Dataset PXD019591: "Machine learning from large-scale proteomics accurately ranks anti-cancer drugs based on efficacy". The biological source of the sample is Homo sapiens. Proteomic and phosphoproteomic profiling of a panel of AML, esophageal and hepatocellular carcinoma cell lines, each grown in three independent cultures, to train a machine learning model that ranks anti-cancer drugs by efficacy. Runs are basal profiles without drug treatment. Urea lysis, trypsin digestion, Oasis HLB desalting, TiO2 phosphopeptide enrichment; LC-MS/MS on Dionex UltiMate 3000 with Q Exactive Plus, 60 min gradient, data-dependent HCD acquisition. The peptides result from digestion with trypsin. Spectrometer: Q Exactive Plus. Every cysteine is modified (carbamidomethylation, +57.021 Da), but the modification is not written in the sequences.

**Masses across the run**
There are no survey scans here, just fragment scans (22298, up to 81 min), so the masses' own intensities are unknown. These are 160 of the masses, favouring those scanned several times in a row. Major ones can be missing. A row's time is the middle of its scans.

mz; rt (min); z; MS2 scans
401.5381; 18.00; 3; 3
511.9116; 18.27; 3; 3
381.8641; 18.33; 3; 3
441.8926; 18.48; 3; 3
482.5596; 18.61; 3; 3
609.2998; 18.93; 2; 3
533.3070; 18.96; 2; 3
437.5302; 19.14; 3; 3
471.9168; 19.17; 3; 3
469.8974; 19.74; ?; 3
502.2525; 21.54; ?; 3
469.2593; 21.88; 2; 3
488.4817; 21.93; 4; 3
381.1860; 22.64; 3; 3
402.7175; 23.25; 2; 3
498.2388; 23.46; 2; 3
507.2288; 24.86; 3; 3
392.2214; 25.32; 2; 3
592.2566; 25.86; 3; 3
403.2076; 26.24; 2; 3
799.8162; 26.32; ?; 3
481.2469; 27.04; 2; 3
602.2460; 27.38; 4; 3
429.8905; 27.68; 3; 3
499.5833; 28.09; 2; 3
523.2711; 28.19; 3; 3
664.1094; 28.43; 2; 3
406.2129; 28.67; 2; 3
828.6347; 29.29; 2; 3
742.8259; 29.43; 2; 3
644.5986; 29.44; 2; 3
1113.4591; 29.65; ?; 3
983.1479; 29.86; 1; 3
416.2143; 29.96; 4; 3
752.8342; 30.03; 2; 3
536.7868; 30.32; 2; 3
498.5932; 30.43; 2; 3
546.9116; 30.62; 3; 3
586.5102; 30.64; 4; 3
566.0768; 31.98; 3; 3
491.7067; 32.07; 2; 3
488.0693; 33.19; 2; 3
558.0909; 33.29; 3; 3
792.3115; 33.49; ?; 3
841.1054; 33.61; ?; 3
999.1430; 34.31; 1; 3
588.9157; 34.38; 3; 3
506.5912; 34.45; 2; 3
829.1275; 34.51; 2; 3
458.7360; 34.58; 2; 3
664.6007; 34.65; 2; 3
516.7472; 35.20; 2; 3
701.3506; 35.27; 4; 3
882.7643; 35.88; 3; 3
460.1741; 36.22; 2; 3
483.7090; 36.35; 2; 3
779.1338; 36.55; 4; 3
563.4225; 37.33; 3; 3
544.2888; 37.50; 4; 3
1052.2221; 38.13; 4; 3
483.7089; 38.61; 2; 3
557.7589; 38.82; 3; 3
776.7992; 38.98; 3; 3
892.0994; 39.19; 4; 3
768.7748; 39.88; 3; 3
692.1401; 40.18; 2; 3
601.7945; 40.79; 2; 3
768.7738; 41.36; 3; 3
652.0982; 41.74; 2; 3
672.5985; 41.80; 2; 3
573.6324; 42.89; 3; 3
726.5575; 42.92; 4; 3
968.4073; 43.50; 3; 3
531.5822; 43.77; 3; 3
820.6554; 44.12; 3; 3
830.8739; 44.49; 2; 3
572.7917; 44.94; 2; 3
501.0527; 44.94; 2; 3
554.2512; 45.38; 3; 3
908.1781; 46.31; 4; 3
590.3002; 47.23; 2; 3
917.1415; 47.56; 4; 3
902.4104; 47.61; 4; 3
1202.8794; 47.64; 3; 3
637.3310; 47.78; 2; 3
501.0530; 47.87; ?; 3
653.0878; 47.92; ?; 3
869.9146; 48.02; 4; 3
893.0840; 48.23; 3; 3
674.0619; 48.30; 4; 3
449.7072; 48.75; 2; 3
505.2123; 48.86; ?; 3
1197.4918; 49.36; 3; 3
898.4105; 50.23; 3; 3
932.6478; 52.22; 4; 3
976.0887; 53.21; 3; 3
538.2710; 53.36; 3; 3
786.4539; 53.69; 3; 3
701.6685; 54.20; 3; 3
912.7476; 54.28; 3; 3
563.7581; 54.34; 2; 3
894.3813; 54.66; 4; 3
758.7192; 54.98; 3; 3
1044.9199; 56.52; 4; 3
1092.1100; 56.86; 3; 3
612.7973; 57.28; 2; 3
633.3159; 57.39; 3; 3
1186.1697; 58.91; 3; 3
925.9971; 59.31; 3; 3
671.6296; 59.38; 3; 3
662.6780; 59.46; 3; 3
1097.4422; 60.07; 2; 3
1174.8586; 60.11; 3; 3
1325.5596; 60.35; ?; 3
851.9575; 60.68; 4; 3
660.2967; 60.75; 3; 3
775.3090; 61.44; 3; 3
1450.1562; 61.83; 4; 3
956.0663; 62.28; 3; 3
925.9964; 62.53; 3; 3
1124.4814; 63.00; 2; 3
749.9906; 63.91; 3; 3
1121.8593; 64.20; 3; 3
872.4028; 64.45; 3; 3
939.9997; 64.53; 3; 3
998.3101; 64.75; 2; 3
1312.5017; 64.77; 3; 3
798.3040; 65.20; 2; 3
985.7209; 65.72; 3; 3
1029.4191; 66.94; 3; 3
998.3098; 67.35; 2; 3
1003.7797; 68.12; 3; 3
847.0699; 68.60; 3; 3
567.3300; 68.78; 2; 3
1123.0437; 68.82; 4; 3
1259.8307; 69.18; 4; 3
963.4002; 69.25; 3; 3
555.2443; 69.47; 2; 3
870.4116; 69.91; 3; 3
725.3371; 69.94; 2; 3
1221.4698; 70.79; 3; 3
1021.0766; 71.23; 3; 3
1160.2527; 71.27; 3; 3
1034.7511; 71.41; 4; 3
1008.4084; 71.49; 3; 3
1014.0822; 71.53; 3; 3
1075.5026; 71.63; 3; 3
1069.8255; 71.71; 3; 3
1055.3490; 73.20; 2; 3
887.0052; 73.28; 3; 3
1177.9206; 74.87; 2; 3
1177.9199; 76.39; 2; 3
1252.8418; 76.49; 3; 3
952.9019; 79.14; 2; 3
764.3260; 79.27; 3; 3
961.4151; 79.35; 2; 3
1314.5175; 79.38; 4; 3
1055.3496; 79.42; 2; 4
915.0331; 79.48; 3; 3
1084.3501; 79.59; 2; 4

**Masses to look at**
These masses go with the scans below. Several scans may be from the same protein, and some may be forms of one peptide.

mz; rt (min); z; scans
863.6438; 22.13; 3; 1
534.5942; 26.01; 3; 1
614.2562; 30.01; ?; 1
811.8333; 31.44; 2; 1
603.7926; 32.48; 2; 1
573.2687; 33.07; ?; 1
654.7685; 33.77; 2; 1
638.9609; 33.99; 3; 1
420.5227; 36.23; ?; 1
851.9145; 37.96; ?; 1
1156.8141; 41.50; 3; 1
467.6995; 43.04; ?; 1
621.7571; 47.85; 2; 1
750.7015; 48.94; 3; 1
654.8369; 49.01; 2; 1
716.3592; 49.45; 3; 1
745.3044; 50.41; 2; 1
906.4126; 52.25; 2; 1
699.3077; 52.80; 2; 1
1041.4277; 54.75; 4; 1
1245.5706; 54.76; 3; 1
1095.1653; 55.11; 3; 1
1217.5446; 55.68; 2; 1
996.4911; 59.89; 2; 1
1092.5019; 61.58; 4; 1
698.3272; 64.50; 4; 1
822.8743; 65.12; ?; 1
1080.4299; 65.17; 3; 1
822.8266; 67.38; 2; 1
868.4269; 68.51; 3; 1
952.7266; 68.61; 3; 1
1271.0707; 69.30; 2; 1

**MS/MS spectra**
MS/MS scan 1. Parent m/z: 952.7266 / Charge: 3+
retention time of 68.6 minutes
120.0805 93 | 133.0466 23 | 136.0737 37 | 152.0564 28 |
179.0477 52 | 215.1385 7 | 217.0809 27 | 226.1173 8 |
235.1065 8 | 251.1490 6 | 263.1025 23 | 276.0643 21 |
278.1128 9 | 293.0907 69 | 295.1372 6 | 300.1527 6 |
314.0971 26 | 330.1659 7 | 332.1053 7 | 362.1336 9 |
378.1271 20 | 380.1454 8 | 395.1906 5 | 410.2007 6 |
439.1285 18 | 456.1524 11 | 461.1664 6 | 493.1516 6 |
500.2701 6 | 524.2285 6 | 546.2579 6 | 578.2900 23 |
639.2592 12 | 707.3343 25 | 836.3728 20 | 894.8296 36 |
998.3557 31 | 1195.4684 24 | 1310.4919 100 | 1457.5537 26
Fragment matches: 179.0477 y1; 293.0907 y2; 456.1524 y3; 410.2007 b4; 578.2900 b6; 707.3343 b7; 836.3728 b8; 1195.4684 b11; 1310.4919 b12; 1457.5537 b13; 276.0643 y2-NH3; 439.1285 y3-NH3; 295.1372 b3-H2O; 215.1385 int TL; 217.0809 int DT; 226.1173 int PQ; 235.1065 int DF-CO; 263.1025 int DF; 278.1128 int YN; 300.1527 int AID; 314.0971 int DDT-H2O; 330.1659 int DTL; 332.1053 int DDT; 362.1336 int DTY-H2O; 378.1271 int DDF; 380.1454 int DTY; 395.1906 int PPAE; 493.1516 int DDFD; 524.2285 int PPAEE; 639.2592 int PPAEED; 120.0805 imm(F); 136.0737 imm(Y)
Leading candidate: SPQPPAEEDEDDFDDTLVAIDTYNC [0.90]

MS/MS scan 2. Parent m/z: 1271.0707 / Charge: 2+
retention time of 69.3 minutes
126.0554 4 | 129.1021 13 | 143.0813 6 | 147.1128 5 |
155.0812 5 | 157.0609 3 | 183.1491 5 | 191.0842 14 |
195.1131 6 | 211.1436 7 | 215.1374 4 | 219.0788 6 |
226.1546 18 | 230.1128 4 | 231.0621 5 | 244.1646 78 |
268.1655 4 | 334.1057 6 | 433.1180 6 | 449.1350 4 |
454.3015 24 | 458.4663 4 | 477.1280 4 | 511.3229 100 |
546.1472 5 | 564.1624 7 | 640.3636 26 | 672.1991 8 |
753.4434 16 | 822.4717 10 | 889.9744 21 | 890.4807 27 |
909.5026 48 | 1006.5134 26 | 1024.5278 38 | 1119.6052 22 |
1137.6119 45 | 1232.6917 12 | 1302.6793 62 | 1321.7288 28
Fragment matches: 147.1128 y1; 244.1646 y2; 454.3015 y4; 511.3229 y5; 640.3636 y6; 753.4434 y7; 219.0788 b2; 334.1057 b3; 449.1350 b4; 564.1624 b5; 129.1021 y1-H2O; 226.1546 y2-H2O; 822.4717 y8-H3PO4; 909.5026 y9-H3PO4; 1024.5278 y10-H3PO4; 1137.6119 y11-H3PO4; 1321.7288 y13-H3PO4; 546.1472 b5-H2O; 191.0842 a2; 143.0813 int AA; 155.0812 int GP; 183.1491 int PL-CO; 211.1436 int PL; 215.1374 int LT; 231.0621 int DD; 268.1655 int GPL; 433.1180 int DDDS; 477.1280 int MDDD
Leading candidate: SMDDDSGLTEAALLDSS[Phospho]LEGPLPK [0.90]; SMDDDSGLTEAALLDS[Phospho]SLEGPLPK [0.10]
Same sequence; the site is what is uncertain.

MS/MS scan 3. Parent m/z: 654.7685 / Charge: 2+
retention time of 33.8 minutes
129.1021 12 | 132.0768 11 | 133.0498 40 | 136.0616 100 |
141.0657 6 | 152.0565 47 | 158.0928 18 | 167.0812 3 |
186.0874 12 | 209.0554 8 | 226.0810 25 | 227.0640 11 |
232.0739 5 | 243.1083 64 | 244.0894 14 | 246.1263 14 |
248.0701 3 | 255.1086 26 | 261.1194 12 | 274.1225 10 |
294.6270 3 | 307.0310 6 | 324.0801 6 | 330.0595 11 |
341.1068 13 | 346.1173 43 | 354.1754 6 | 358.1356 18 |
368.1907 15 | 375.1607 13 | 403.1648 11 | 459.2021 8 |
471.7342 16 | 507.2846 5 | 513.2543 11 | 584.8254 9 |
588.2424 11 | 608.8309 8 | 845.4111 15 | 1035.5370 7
Fragment matches: 261.1194 y2; 375.1607 y3; 186.0874 b2; 346.1173 b3; 459.2021 b4; 588.2424 b5; 243.1083 y2-H2O; 244.0894 y2-NH3; 358.1356 y3-NH3; 158.0928 a2; 403.1648 int CIE
Leading candidate: NACIECSVNQN [0.99]

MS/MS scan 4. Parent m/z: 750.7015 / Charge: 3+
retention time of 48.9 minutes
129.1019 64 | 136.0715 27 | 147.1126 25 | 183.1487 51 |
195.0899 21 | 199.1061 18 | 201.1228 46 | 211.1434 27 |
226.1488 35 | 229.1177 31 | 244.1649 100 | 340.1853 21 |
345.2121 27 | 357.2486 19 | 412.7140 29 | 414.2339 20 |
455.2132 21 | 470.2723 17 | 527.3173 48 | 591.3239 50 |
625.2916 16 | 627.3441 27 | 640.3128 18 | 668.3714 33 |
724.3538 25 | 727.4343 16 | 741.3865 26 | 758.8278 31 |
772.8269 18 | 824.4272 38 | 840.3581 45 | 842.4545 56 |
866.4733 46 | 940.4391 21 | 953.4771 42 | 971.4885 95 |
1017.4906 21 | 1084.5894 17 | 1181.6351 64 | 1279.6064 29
Fragment matches: 147.1126 y1; 345.2121 y3; 625.2916 y5; 724.3538 y6; 940.4391 y8; 1279.6064 y11; 640.3128 y11++; 627.3441 b5; 741.3865 b6; 971.4885 b8; 1181.6351 b10; 129.1019 y1-H2O; 414.2339 y4-H3PO4; 527.3173 y5-H3PO4; 727.4343 y7-H3PO4; 842.4545 y8-H3PO4; 1084.5894 y10-H3PO4; 591.3239 y11-H3PO4++; 824.4272 b7-H2O; 412.7140 b7-H2O++; 953.4771 b8-H2O; 183.1487 int PL-CO; 199.1061 int PT; 201.1228 int TV; 211.1434 int PL; 340.1853 int EPL; 455.2132 int PLED
Leading candidate: KQEQINTEPLEDTVLS[Phospho]PTK [0.98]

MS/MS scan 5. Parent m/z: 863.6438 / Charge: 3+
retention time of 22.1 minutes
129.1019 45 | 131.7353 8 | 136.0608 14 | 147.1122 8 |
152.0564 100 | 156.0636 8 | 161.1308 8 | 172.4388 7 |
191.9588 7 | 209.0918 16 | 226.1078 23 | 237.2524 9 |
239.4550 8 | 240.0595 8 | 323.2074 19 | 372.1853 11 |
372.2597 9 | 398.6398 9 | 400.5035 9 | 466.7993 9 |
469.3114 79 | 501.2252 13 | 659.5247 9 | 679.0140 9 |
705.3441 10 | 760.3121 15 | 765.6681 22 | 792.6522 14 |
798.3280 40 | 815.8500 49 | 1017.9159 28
Fragment matches: no assignments
Leading candidate: none found

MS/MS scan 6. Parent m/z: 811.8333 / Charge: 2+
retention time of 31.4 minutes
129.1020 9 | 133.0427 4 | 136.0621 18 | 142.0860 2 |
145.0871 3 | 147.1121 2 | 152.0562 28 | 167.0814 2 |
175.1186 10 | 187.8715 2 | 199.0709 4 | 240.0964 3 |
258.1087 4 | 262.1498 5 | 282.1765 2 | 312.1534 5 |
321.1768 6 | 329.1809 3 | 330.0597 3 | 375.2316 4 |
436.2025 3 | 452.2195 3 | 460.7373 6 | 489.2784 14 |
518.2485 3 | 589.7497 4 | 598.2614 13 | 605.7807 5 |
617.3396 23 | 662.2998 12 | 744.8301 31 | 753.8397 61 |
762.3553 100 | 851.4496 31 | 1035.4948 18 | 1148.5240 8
Fragment matches: 175.1186 y1; 262.1498 y2; 375.2316 y3; 489.2784 y4; 617.3396 y5; 851.4496 y7; 460.7373 y8-H3PO4++; 1035.4948 y9-H3PO4; 518.2485 y9-H3PO4++; 598.2614 y10-H3PO4++; 199.0709 b2-H2O; 312.1534 b3-H2O; 133.0427 imm(C(cam))
Leading candidate: ESLCDS[Phospho]PHQNLSR [0.99]

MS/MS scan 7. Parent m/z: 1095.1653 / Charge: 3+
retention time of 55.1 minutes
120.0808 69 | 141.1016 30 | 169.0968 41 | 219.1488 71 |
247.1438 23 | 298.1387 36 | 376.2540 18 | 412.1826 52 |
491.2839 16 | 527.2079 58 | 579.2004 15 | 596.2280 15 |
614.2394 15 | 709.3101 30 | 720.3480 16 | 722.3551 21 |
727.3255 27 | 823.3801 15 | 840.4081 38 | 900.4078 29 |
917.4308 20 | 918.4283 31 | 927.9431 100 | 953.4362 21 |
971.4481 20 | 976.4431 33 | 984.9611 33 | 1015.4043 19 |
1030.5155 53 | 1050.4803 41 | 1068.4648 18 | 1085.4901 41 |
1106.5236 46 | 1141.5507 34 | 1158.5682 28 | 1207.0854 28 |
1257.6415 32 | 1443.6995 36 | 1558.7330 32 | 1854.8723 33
Fragment matches: 376.2540 y3; 491.2839 y4; 720.3480 y6; 1015.4043 y8; 247.1438 b2; 917.4308 y8-H3PO4; 1030.5155 y9-H3PO4; 1158.5682 y10-H3PO4; 1257.6415 y11-H3PO4; 1443.6995 y13-H3PO4; 722.3551 y13-H3PO4++; 1558.7330 y14-H3PO4; 1854.8723 y17-H3PO4; 927.9431 y17-H3PO4++; 984.9611 y18-H3PO4++; 1050.4803 y19-H3PO4++; 1207.0854 y22-H3PO4++; 219.1488 a2; 141.1016 int PA-CO; 169.0968 int PA; 298.1387 int PAE; 412.1826 int PAEN; 527.2079 int PAEND; 614.2394 int PAENDS; 120.0808 imm(F)
Leading candidate: FVPAENDSILMNPAQDGEVQLS[Phospho]QNDDKTK [0.99]

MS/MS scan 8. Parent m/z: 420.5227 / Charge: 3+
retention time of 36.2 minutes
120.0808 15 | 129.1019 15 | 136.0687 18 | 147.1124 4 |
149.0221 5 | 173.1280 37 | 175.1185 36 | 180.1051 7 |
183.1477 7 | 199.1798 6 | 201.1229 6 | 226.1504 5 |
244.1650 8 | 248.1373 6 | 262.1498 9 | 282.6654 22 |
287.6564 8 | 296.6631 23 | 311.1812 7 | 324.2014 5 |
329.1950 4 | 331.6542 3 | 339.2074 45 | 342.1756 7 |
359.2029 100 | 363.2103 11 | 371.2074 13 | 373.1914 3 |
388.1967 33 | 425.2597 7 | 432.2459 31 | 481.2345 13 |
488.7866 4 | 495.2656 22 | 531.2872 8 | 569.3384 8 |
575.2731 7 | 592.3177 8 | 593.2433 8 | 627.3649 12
Fragment matches: 175.1185 y1; 262.1498 y2; 359.2029 y3; 180.1051 y3++; 569.3384 y5; 201.1229 b2; 342.1756 y3-NH3; 481.2345 y8-H3PO4++; 593.2433 b5-H3PO4; 173.1280 a2
Leading candidate: SLS[Phospho]RS[Phospho]PLPSR [0.95]

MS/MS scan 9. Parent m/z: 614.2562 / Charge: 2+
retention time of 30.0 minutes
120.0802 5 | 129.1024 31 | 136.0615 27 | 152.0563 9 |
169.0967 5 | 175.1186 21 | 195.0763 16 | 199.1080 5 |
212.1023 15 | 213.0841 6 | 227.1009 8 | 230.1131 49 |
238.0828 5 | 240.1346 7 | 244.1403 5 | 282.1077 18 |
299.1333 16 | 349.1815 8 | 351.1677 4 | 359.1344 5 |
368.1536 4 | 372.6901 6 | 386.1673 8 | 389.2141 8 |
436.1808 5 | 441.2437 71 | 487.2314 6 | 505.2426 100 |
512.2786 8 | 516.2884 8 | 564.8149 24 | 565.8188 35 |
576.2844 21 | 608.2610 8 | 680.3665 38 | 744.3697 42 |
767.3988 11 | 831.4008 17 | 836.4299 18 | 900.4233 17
Fragment matches: 351.1677 y3; 505.2426 y5; 576.2844 y6; 744.3697 y8; 372.6901 y8++; 831.4008 y9; 230.1131 b2; 129.1024 y1-H2O; 441.2437 y5-CH4SO; 512.2786 y6-CH4SO; 680.3665 y8-CH4SO; 767.3988 y9-CH4SO; 900.4233 y10-H3PO4; 212.1023 b2-H2O; 213.0841 b2-NH3; 299.1333 b3-H3PO4; 386.1673 b4-H3PO4; 169.0967 int PA; 240.1346 int PAA
Leading candidate: TQS[Phospho]SPAAPGGM[Oxidation]K [0.95]

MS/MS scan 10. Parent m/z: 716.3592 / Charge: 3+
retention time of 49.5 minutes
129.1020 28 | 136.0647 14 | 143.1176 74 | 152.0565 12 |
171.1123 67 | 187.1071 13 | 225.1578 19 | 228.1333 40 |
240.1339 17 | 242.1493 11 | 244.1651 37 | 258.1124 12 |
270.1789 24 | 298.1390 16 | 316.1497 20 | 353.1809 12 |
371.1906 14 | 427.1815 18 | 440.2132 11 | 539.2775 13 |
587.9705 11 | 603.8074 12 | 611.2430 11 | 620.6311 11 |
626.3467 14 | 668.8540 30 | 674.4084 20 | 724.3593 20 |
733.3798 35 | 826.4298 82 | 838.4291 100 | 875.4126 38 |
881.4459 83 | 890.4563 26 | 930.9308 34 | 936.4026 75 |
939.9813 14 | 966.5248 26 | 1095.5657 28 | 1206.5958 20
Fragment matches: 244.1651 y2; 611.2430 y5; 936.4026 y8; 875.4126 y15++; 171.1123 b2; 270.1789 b3; 129.1020 y1-H2O; 626.3467 y6-H3PO4; 371.1906 y7-H3PO4++; 838.4291 y8-H3PO4; 966.5248 y9-H3PO4; 1095.5657 y10-H3PO4; 668.8540 y12-H3PO4++; 733.3798 y13-H3PO4++; 826.4298 y15-H3PO4++; 890.4563 y16-H3PO4++; 930.9308 y16-NH3++; 939.9813 y17-H3PO4++; 143.1176 a2; 187.1071 int SV; 228.1333 int VQ; 242.1493 int LQ; 298.1390 int SVE-H2O; 316.1497 int SVE
Leading candidate: GLVQSVELQEKPDLAES[Phospho]PK [0.99]

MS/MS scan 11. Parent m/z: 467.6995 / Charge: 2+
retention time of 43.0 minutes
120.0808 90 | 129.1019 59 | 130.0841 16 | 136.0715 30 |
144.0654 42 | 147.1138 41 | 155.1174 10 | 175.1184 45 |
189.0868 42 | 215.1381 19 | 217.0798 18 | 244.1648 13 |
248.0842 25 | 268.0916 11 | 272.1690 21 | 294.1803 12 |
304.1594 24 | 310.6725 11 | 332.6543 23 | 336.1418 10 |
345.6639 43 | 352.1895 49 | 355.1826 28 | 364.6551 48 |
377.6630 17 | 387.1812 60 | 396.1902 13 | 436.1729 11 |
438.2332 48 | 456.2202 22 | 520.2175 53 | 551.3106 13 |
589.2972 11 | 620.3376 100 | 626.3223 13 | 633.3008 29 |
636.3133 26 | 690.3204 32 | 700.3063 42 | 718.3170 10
Fragment matches: 147.1138 y1; 294.1803 y2; 438.2332 y4; 551.3106 y5; 718.3170 y6; 217.0798 b2; 129.1019 y1-H2O; 130.0841 y1-NH3; 620.3376 y6-H3PO4; 700.3063 y6-H2O; 310.6725 y6-H3PO4++; 690.3204 b7-H3PO4; 189.0868 a2; 120.0808 imm(F)
Leading candidate: DTS[Phospho]LSGFK [0.99]

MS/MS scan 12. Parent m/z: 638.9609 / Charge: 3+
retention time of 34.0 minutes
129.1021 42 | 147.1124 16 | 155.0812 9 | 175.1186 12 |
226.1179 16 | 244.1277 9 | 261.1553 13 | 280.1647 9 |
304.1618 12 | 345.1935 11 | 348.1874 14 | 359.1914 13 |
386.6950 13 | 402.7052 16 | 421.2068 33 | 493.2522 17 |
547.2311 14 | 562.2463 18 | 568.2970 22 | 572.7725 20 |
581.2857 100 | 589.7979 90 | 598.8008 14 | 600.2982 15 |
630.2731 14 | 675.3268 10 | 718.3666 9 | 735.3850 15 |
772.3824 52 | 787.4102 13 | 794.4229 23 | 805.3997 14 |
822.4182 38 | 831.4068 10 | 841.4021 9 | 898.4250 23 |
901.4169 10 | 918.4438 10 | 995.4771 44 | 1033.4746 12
Fragment matches: 175.1186 y1; 304.1618 y2; 562.2463 y4; 675.3268 y5; 772.3824 y6; 386.6950 y6++; 547.2311 y9++; 735.3850 b7; 822.4182 b8; 841.4021 y7-H3PO4; 421.2068 y7-H3PO4++; 898.4250 y8-H3PO4; 995.4771 y9-H3PO4; 493.2522 b5-NH3; 718.3666 b7-NH3; 359.1914 b7-H2O++; 805.3997 b8-NH3; 402.7052 b8-H2O++; 794.4229 a8; 155.0812 int PG; 226.1179 int PQ
Leading candidate: QARPGPQSPGS[Phospho]PLEEER [0.99]

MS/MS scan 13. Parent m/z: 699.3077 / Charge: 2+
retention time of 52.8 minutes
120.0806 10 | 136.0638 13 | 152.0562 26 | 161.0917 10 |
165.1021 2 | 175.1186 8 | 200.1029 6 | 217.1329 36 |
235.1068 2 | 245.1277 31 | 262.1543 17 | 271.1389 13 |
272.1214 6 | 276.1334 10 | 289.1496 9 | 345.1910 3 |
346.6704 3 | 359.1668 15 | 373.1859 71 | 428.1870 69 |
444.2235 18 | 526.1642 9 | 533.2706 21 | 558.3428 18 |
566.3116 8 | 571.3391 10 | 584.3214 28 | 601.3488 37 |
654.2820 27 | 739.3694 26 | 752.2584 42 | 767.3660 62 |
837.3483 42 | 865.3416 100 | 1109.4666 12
Fragment matches: 161.0917 y2; 289.1496 y3; 533.2706 y5; 359.1668 b3; 526.1642 b4; 752.2584 b6; 865.3416 b7; 1109.4666 b9; 271.1389 y3-H2O; 272.1214 y3-NH3; 428.1870 b4-H3PO4; 654.2820 b6-H3PO4; 767.3660 b7-H3PO4; 837.3483 a7; 200.1029 int QA; 217.1329 int PF-CO; 245.1277 int PF; 276.1334 int FQ; 373.1859 int PFQ; 444.2235 int PFQA; 120.0806 imm(F)
Leading candidate: RSDS[Phospho]PEIPFQAA [0.98]

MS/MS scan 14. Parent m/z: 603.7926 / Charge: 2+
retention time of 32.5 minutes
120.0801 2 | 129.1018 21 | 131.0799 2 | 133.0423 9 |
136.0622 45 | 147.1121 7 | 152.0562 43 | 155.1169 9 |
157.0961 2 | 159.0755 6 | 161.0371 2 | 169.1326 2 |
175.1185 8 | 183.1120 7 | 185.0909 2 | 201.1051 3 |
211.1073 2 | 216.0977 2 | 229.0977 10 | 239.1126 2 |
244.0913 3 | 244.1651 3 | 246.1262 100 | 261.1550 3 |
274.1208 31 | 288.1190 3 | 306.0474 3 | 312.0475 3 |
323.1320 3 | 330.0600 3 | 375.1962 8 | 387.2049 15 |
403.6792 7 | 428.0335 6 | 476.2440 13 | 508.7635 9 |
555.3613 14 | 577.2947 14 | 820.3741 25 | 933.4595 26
Fragment matches: 147.1121 y1; 261.1550 y2; 375.1962 y3; 476.2440 y4; 577.2947 y5; 820.3741 y7; 933.4595 y8; 274.1208 b2; 387.2049 b3; 129.1018 y1-H2O; 133.0423 a1; 246.1262 a2; 216.0977 int TN; 244.0913 int NE
Leading candidate: CLLNETTNNK [0.99]

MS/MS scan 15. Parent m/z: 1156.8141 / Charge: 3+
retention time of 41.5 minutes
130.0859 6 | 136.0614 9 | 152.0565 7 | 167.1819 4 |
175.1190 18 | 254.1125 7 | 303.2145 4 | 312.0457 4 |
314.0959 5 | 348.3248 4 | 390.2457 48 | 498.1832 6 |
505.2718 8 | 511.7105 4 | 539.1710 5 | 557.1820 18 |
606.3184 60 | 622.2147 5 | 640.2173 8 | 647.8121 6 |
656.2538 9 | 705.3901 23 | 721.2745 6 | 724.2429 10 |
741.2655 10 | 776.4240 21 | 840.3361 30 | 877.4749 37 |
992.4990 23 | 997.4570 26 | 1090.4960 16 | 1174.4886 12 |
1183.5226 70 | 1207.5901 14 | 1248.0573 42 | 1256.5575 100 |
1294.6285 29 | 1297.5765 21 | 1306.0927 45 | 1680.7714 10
Fragment matches: 175.1190 y1; 303.2145 y2; 390.2457 y3; 505.2718 y4; 606.3184 y5; 705.3901 y6; 776.4240 y7; 877.4749 y8; 992.4990 y9; 1207.5901 y11; 1294.6285 y12; 647.8121 y12++; 1680.7714 y16; 997.4570 y19++; 1090.4960 y21++; 1183.5226 y23++; 1248.0573 y24-H2O++; 1297.5765 y25-H2O++
Leading candidate: TTS[Phospho]EDNEVFGEADANQNNGTSSQDTAVTDSKR [0.45]; TT[Phospho]SEDNEVFGEADANQNNGTSSQDTAVTDSKR [0.30]; T[Phospho]TSEDNEVFGEADANQNNGTSSQDTAVTDSKR [0.20]
Same sequence; the site is what is uncertain.

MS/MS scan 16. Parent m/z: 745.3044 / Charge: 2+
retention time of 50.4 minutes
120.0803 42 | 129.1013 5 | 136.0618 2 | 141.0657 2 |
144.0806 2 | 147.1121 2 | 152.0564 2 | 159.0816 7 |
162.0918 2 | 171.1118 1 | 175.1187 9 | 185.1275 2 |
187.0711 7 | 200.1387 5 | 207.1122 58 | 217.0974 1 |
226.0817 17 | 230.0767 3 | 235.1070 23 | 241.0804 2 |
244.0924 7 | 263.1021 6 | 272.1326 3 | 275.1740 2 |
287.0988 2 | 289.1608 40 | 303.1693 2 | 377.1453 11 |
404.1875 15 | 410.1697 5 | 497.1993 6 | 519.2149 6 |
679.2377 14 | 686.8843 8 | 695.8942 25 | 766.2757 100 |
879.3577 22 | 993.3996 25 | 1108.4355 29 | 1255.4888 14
Fragment matches: 175.1187 y1; 289.1608 y2; 404.1875 y3; 519.2149 y4; 679.2377 y5; 766.2757 y6; 879.3577 y7; 993.3996 y8; 1108.4355 y9; 1255.4888 y10; 235.1070 b2; 497.1993 b4; 272.1326 y2-NH3; 217.0974 b2-H2O; 207.1122 a2; 230.0767 int DN; 263.1021 int FD; 377.1453 int FDN; 410.1697 int FFD; 120.0803 imm(F)
Leading candidate: SFFDNISCDDNR [0.99]

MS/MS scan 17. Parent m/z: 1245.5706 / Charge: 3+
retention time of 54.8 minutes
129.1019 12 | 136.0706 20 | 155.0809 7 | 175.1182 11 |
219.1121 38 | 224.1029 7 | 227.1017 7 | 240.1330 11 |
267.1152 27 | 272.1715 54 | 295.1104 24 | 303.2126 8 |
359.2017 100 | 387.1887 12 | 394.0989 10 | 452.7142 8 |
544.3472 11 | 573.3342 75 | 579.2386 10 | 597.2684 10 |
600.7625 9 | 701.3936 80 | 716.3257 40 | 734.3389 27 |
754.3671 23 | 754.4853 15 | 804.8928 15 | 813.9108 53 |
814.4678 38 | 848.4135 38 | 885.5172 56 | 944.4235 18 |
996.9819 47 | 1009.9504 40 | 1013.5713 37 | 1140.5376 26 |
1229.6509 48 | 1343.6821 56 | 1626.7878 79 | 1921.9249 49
Fragment matches: 175.1182 y1; 272.1715 y2; 359.2017 y3; 573.3342 y5; 701.3936 y6; 814.4678 y7; 885.5172 y8; 1013.5713 y9; 1229.6509 y11; 1343.6821 y12; 1626.7878 y15; 813.9108 y15++; 387.1887 b3; 734.3389 b6; 804.8928 y15-H2O++; 848.4135 y16-H3PO4++; 1921.9249 y18-H3PO4; 996.9819 y19-H3PO4++; 240.1330 b2-H2O; 716.3257 b6-H2O; 944.4235 b8-H2O; 1140.5376 b10-H2O; 155.0809 int PG; 227.1017 int EP; 394.0989 int PES[Phospho]
Leading candidate: EKEPSYPMPVQETQAPES[Phospho]PGENSEQALQTLSPR [0.99]

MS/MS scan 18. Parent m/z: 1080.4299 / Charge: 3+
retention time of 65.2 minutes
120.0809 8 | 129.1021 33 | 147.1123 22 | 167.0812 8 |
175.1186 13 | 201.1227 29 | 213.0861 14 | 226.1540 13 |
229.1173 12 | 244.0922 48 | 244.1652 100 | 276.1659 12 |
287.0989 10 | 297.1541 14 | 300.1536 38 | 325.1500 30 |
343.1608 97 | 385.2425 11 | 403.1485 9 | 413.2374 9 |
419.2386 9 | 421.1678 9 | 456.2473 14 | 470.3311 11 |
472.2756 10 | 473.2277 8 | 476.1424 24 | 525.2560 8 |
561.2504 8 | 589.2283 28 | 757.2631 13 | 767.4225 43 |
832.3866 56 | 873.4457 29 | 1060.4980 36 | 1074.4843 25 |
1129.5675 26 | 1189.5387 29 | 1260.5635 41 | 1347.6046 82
Fragment matches: 147.1123 y1; 244.1652 y2; 472.2756 y4; 832.3866 y7; 1060.4980 y9; 1189.5387 y10; 1347.6046 y12; 244.0922 b2; 343.1608 b3; 456.2473 b4; 129.1021 y1-H2O; 226.1540 y2-H2O; 325.1500 b3-H2O; 201.1227 int IS; 229.1173 int DI; 287.0989 int GND; 403.1485 int SAED; 476.1424 int CAED
Leading candidate: ENVISS[Phospho]S[Phospho]PEDSGMGNDISAEDICAEDIPK [0.30]; ENVISSS[Phospho]PEDS[Phospho]GMGNDISAEDICAEDIPK [0.25]; ENVIS[Phospho]SS[Phospho]PEDSGMGNDISAEDICAEDIPK [0.20]; ENVISS[Phospho]SPEDS[Phospho]GMGNDISAEDICAEDIPK [0.05]; none of these [0.20]
Same sequence; the site is what is uncertain.

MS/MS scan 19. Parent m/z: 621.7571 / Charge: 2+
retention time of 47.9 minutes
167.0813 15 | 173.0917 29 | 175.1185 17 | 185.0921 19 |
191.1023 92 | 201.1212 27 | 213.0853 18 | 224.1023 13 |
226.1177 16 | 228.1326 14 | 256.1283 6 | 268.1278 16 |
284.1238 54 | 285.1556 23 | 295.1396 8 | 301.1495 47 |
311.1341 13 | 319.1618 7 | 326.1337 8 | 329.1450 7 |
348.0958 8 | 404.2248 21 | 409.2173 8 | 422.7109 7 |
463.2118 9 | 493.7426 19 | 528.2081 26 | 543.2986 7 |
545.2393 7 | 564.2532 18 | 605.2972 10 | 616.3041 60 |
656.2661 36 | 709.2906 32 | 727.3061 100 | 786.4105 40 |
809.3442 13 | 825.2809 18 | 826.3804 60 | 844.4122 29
Fragment matches: 191.1023 y2; 319.1618 y3; 825.2809 b7; 173.0917 y2-H2O; 301.1495 y3-H2O; 167.0813 b2-H3PO4; 268.1278 b3-H3PO4; 348.0958 b3-H2O; 528.2081 b5-H3PO4; 656.2661 b6-H3PO4; 727.3061 b7-H3PO4; 826.3804 b8-H3PO4; 228.1326 int VQ; 311.1341 int EQA-H2O; 329.1450 int EQA
Leading candidate: S[Phospho]PTMEQAVQTA [0.90]; SPT[Phospho]MEQAVQTA [0.10]
Same sequence; the site is what is uncertain.

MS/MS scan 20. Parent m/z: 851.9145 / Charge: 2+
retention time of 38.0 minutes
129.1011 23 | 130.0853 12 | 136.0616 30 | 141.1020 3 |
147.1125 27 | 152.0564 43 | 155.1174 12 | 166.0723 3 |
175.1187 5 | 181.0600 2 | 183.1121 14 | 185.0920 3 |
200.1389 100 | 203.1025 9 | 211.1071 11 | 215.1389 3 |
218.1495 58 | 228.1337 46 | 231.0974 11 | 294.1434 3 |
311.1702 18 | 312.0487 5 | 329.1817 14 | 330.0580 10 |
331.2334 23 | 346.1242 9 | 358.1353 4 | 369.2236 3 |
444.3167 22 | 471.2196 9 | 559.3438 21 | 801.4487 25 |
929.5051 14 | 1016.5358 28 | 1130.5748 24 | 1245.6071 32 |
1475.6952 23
Fragment matches: 147.1125 y1; 218.1495 y2; 331.2334 y3; 444.3167 y4; 559.3438 y5; 801.4487 y7; 929.5051 y8; 1016.5358 y9; 1130.5748 y10; 1245.6071 y11; 1475.6952 y13; 228.1337 b2; 329.1817 b3; 129.1011 y1-H2O; 130.0853 y1-NH3; 211.1071 b2-NH3; 311.1702 b3-H2O; 200.1389 a2; 203.1025 int TE-CO; 215.1389 int LT; 231.0974 int TE; 346.1242 int TED; 358.1353 int NQD; 471.2196 int NQDL
Leading candidate: NLTEDNSQNQDLIAK [0.99]

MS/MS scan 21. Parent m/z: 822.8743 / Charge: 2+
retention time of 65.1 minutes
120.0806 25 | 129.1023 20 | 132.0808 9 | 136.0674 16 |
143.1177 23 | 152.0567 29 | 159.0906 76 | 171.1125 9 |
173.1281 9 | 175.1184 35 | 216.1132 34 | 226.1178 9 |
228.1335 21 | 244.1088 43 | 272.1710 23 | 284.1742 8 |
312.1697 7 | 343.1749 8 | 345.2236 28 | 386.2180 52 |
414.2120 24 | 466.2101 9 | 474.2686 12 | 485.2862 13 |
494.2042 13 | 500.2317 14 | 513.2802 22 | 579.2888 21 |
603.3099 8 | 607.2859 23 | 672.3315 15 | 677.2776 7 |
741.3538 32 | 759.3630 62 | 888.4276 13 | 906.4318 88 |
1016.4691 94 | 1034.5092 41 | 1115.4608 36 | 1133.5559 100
Fragment matches: 175.1184 y1; 345.2236 y3; 474.2686 y4; 603.3099 y5; 171.1125 b2; 228.1335 b3; 414.2120 b4; 513.2802 b5; 672.3315 y6-H3PO4; 759.3630 y7-H3PO4; 906.4318 y8-H3PO4; 1133.5559 y10-H3PO4; 143.1177 a2; 386.2180 a4; 485.2862 a5; 216.1132 int GW-CO; 244.1088 int GW; 343.1749 int GWV; 120.0806 imm(F); 159.0906 imm(W)
Leading candidate: GLGWVQFSS[Phospho]EEGLR [0.90]; GLGWVQFS[Phospho]SEEGLR [0.10]
Same sequence; the site is what is uncertain.

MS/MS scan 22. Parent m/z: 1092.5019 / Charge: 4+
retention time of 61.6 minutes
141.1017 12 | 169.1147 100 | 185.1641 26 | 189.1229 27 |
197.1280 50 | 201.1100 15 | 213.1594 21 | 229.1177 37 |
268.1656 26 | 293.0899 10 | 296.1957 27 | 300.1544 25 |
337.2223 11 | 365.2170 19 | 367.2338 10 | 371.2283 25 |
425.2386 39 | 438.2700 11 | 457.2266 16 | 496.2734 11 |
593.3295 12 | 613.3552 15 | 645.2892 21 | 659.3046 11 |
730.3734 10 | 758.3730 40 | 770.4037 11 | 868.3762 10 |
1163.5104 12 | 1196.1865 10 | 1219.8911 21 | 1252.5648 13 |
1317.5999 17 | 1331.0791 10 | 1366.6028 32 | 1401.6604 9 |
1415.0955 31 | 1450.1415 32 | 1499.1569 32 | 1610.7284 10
Fragment matches: no assignments
Leading candidate: no peptide assigned

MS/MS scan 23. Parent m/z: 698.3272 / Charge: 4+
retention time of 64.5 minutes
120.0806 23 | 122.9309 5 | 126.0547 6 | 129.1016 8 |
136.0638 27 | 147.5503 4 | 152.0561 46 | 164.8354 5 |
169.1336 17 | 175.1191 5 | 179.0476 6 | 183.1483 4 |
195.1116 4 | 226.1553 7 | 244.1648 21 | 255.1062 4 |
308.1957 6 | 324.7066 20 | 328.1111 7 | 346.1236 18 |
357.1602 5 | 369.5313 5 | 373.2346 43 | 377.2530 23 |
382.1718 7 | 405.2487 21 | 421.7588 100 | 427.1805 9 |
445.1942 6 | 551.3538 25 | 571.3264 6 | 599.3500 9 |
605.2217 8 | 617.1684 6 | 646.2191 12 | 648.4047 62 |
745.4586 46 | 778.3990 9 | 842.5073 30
Fragment matches: 244.1648 y2; 551.3538 y5; 648.4047 y6; 324.7066 y6++; 745.4586 y7; 373.2346 y7++; 842.5073 y8; 421.7588 y8++; 346.1236 b3; 445.1942 b4; 605.2217 b5; 129.1016 y1-H2O; 226.1553 y2-H2O; 328.1111 b3-H2O; 427.1805 b4-H2O; 195.1116 int PP; 308.1957 int PPL; 357.1602 int VCP; 405.2487 int PPPL; 599.3500 int PPPLPP
Leading candidate: ESEVCPVPTNS[Phospho]PS[Phospho]PPPLPPPPPLPK [0.70]; ESEVCPVPT[Phospho]NSPS[Phospho]PPPLPPPPPLPK [0.10]; ESEVCPVPT[Phospho]NS[Phospho]PSPPPLPPPPPLPK [0.10]
Same sequence; the site is what is uncertain.

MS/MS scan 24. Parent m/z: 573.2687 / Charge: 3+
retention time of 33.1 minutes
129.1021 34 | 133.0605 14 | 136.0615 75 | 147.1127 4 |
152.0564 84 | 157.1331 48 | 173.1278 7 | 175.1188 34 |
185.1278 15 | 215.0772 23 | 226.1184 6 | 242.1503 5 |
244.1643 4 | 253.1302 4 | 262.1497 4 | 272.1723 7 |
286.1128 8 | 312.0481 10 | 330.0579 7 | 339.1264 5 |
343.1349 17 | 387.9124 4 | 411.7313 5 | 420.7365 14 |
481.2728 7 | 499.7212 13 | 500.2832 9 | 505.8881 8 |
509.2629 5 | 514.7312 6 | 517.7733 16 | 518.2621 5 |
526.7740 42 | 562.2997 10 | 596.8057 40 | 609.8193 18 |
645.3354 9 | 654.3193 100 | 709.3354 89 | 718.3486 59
Fragment matches: 175.1188 y1; 500.2832 y4; 420.7365 y7++; 526.7740 y9++; 562.2997 y10++; 185.1278 b2; 411.7313 y7-H2O++; 517.7733 y9-H2O++; 518.2621 y9-NH3++; 596.8057 y11-H3PO4++; 654.3193 y12-H3PO4++; 718.3486 y13-H3PO4++; 157.1331 a2; 242.1503 int LQ
Leading candidate: ALQDS[Phospho]APDRPSPVER [0.95]

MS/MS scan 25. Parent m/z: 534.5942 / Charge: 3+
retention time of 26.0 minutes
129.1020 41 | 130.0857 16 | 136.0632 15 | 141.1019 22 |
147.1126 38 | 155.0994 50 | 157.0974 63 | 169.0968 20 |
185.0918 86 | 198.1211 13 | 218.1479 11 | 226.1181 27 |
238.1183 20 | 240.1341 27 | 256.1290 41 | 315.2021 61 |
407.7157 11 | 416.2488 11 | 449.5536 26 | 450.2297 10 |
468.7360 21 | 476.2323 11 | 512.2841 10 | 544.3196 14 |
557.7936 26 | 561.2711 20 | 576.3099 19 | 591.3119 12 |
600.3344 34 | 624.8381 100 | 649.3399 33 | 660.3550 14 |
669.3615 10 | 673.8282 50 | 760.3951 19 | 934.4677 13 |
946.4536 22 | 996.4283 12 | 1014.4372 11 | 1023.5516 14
Fragment matches: 147.1126 y1; 218.1479 y2; 315.2021 y3; 416.2488 y4; 600.3344 y6; 561.2711 y10++; 673.8282 y13++; 449.5536 y13+++; 185.0918 b2; 256.1290 b3; 129.1020 y1-H2O; 130.0857 y1-NH3; 669.3615 y7-H3PO4; 1023.5516 y10-H3PO4; 512.2841 y10-H3PO4++; 576.3099 y12-H3PO4++; 624.8381 y13-H3PO4++; 660.3550 y14-H3PO4++; 238.1183 b3-H2O; 157.0974 a2; 141.1019 int PA-CO; 169.0968 int PA; 226.1181 int APG
Leading candidate: SPAPGAPTRS[Phospho]PSTPAK [0.90]; SPAPGAPT[Phospho]RSPSTPAK [0.10]
Same sequence; the site is what is uncertain.

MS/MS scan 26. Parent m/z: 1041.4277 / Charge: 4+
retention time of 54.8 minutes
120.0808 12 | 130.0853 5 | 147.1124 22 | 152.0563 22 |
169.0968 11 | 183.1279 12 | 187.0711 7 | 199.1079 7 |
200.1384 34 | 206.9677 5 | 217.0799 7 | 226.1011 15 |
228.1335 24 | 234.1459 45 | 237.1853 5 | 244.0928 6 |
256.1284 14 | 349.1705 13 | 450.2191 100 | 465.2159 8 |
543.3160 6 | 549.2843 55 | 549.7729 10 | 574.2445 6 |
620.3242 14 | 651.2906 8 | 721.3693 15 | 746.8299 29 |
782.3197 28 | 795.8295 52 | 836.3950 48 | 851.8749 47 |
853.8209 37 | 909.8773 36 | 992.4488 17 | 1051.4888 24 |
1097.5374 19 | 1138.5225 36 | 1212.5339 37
Fragment matches: 147.1124 y1; 234.1459 y2; 349.1705 y3; 450.2191 y4; 549.2843 y5; 620.3242 y6; 721.3693 y7; 836.3950 y8; 1051.4888 y10; 1138.5225 y11; 228.1335 b2; 853.8209 b14++; 130.0853 y1-NH3; 200.1384 a2; 187.0711 int GE; 217.0799 int SE; 244.0928 int NE; 120.0808 imm(F)
Leading candidate: NLGELS[Phospho]RT[Phospho]TSEDNEVFGEADANQNN[Deamidated]GTSSQDTAVTDSK [0.55]; NLGELS[Phospho]RT[Phospho]TSEDNEVFGEADANQN[Deamidated]NGTSSQDTAVTDSK [0.10]; NLGELS[Phospho]RT[Phospho]TSEDNEVFGEADAN[Deamidated]QNNGTSSQDTAVTDSK [0.10]; none of these [0.25]

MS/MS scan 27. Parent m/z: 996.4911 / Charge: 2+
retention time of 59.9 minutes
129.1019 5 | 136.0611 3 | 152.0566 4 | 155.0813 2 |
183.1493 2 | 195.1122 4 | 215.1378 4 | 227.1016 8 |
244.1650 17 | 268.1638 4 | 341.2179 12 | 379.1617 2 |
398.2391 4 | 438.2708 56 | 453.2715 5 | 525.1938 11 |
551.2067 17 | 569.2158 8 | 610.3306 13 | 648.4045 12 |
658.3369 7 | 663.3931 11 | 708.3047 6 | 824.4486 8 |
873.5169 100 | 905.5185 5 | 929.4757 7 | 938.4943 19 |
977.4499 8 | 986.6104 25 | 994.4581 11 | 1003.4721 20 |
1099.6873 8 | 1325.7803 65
Fragment matches: 244.1650 y2; 341.2179 y3; 438.2708 y4; 648.4045 y6; 873.5169 y9; 986.6104 y10; 1099.6873 y11; 1325.7803 y13; 663.3931 y13++; 129.1019 y1-H2O; 569.2158 b6-H3PO4; 155.0813 int PG; 195.1122 int PP; 227.1016 int PE; 268.1638 int LPG; 453.2715 int PELL
Leading candidate: GDTS[Phospho]PEPELLPGAPLPPPK [0.80]; GDT[Phospho]SPEPELLPGAPLPPPK [0.05]
Same sequence; the site is what is uncertain.

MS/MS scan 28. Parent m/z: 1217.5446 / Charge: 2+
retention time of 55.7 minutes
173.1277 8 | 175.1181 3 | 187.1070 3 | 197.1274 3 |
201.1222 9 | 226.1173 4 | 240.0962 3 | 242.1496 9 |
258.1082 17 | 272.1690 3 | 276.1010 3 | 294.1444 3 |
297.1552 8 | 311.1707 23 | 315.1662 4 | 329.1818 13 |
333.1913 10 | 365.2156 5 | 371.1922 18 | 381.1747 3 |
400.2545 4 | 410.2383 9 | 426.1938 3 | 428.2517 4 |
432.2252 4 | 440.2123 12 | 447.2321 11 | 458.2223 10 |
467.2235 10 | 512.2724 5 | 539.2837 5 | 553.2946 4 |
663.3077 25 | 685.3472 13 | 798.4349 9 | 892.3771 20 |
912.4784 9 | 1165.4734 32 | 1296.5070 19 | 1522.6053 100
Fragment matches: no assignments
Leading candidate: unidentified

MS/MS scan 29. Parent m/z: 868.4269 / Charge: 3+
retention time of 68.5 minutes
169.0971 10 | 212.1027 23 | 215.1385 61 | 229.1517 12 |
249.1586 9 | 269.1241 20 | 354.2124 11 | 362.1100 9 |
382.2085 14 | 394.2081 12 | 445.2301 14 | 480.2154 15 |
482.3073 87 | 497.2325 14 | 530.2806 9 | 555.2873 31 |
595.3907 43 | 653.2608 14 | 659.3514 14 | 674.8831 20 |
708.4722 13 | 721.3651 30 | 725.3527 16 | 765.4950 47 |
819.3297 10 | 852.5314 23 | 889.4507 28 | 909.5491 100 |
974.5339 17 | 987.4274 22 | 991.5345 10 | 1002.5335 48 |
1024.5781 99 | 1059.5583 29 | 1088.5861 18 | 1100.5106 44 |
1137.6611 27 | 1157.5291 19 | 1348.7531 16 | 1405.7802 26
Fragment matches: no assignments
Leading candidate: no confident match

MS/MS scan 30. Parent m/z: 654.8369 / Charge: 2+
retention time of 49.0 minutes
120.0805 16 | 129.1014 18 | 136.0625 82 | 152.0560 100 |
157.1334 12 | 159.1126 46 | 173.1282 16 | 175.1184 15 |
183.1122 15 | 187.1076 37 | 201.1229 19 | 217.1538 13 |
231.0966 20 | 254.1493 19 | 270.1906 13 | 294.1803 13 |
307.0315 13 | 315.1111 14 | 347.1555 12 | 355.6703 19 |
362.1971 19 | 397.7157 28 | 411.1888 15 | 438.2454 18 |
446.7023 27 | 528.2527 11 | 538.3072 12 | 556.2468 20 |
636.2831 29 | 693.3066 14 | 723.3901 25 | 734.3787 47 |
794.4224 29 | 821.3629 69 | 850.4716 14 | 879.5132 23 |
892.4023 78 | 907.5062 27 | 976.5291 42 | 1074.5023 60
Fragment matches: 217.1538 y2; 270.1906 b2; 636.2831 b5; 693.3066 b6; 347.1555 b6++; 821.3629 b7; 411.1888 b7++; 892.4023 b8; 446.7023 b8++; 538.3072 b5-H3PO4; 723.3901 b7-H3PO4; 362.1971 b7-H3PO4++; 794.4224 b8-H3PO4; 397.7157 b8-H3PO4++; 907.5062 b9-H3PO4; 1074.5023 b10-H2O; 159.1126 int SV-CO; 173.1282 int IS-CO; 183.1122 int IS-H2O; 187.1076 int SV; 201.1229 int IS
Leading candidate: RLS[Phospho]AQGQAISVV [0.99]

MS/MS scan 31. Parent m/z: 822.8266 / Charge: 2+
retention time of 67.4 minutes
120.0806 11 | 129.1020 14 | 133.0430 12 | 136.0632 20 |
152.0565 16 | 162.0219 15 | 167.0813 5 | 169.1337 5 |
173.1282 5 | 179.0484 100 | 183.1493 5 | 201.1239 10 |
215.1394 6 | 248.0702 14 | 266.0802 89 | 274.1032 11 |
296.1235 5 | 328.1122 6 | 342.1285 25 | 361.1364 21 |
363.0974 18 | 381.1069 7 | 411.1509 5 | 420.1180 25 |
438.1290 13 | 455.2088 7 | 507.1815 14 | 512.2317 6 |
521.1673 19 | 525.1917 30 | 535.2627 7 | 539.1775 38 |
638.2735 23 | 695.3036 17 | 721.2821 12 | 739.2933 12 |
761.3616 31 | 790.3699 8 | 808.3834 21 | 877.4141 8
Fragment matches: 179.0484 y1; 266.0802 y2; 381.1069 y3; 438.1290 y4; 539.1775 y5; 739.2933 y7; 248.0702 y2-H2O; 363.0974 y3-H2O; 420.1180 y4-H2O; 521.1673 y5-H2O; 721.2821 y7-H2O; 525.1917 b5-H3PO4; 638.2735 b6-H3PO4; 695.3036 b7-H3PO4; 808.3834 b8-H3PO4; 173.1282 int LS-CO; 201.1239 int LS; 215.1394 int LT; 274.1032 int TGD; 342.1285 int PED; 361.1364 int TGDS; 512.2317 int PEDLG; 133.0430 imm(C(cam))
Leading candidate: NS[Phospho]PEDLGLSLTGDSC [0.99]

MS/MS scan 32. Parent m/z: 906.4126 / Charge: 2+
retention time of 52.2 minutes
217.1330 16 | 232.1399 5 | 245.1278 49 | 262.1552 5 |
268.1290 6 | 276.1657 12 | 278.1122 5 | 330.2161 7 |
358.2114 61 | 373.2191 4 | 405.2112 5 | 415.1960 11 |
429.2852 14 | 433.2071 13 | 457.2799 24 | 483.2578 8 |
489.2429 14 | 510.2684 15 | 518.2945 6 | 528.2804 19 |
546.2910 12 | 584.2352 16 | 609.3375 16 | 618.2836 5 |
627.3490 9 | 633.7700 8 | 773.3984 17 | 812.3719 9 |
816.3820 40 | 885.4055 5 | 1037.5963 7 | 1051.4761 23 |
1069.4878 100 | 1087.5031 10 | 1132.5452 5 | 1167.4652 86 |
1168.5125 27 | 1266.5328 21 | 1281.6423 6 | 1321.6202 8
Fragment matches: 232.1399 y2; 489.2429 y4; 618.2836 y5; 816.3820 y7; 1167.4652 y10; 584.2352 y10++; 1266.5328 y11; 633.7700 y11++; 812.3719 y14++; 433.2071 b4; 546.2910 b5; 885.4055 y8-H3PO4; 1069.4878 y10-H3PO4; 1281.6423 y12-H3PO4; 268.1290 b3-H2O; 415.1960 b4-H2O; 528.2804 b5-H2O; 627.3490 b6-H2O; 405.2112 a4; 518.2945 a5; 217.1330 int PF-CO; 245.1278 int PF; 358.2114 int PFI; 457.2799 int PFIV
Leading candidate: STPFIVPSS[Phospho]PTEQEGR [0.95]

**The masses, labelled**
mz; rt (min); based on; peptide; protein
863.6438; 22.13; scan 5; unlabelled; -
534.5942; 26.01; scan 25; SPAPGAPTRS[Phospho]PSTPAK (site uncertain); MYBBP1A
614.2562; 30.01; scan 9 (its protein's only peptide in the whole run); TQS[Phospho]SPAAPGGM[Oxidation]K; HDAC5 (rests on one peptide)
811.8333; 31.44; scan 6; ESLCDS[Phospho]PHQNLSR; U2SURP
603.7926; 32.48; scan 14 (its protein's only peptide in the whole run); CLLNETTNNK; POLR1A (rests on one peptide)
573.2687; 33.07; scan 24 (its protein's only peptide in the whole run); ALQDS[Phospho]APDRPSPVER; EHMT1 (rests on one peptide)
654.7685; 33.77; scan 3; NACIECSVNQN; ATXN10
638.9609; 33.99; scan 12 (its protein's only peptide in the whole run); QARPGPQSPGS[Phospho]PLEEER; NCF1B (or a close relative) (rests on one peptide)
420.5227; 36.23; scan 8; SLS[Phospho]RS[Phospho]PLPSR; CDK12
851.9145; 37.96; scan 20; NLTEDNSQNQDLIAK; ATXN10
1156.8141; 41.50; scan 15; TTS[Phospho]EDNEVFGEADANQNNGTSSQDTAVTDSKR (site uncertain); MBP
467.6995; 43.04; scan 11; DTS[Phospho]LSGFK; SLC12A7
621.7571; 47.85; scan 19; S[Phospho]PTMEQAVQTA (site uncertain); LSM14A
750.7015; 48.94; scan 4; KQEQINTEPLEDTVLS[Phospho]PTK; POLR1G
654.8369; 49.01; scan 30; RLS[Phospho]AQGQAISVV; SYMPK
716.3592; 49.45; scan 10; GLVQSVELQEKPDLAES[Phospho]PK; RRP7A
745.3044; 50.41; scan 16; SFFDNISCDDNR; LSM14A
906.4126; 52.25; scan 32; STPFIVPSS[Phospho]PTEQEGR; TP53BP1
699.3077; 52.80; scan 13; RSDS[Phospho]PEIPFQAA; TP53BP1
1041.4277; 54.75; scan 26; NLGELS[Phospho]RT[Phospho]TSEDNEVFGEADANQNN[Deamidated]GTSSQDTAVTDSK (uncertain); MBP, if the peptide is right
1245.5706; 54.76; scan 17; EKEPSYPMPVQETQAPES[Phospho]PGENSEQALQTLSPR; MAVS
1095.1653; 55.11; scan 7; FVPAENDSILMNPAQDGEVQLS[Phospho]QNDDKTK; TP53BP1
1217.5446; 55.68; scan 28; unlabelled; -
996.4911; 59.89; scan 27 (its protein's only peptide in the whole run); GDTS[Phospho]PEPELLPGAPLPPPK (site uncertain); EIF3G (rests on one peptide)
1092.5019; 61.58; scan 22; unlabelled; -
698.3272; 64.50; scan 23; ESEVCPVPTNS[Phospho]PS[Phospho]PPPLPPPPPLPK (site uncertain); ZBTB21
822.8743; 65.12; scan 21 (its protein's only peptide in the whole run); GLGWVQFSS[Phospho]EEGLR (site uncertain); SLIRP (rests on one peptide)
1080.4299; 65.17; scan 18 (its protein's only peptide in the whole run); ENVISS[Phospho]S[Phospho]PEDSGMGNDISAEDICAEDIPK (only a guess); ZBTB11, if the peptide is right (rests on one peptide)
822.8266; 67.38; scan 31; NS[Phospho]PEDLGLSLTGDSC; TP53BP1
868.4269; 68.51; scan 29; unlabelled; -
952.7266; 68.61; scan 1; SPQPPAEEDEDDFDDTLVAIDTYNC; HNRNPUL1
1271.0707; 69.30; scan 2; SMDDDSGLTEAALLDSS[Phospho]LEGPLPK (site uncertain); SYMPK

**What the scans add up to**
- Scans 2 and 30: 2 peptides of Symplekin (SYMPK, Q92797). These scans cover residues 492-503 and 1206-1229 of its 1274 residues.
- Scans 3 and 20: 2 peptides of Ataxin-10 (ATXN10, Q9UBB4). These scans cover residues 90-100 and 424-438 of its 475 residues.
- Scans 7, 13, 31 and 32: 4 peptides of TP53-binding protein 1 (TP53BP1, Q12888). These scans cover residues 372-387, 499-513, 559-587 and 1459-1470 of its 1972 residues.
- Scans 16 and 19: 2 peptides of Protein LSM14 homolog A (LSM14A, Q8ND56). These scans cover residues 192-202 and 368-379 of its 463 residues.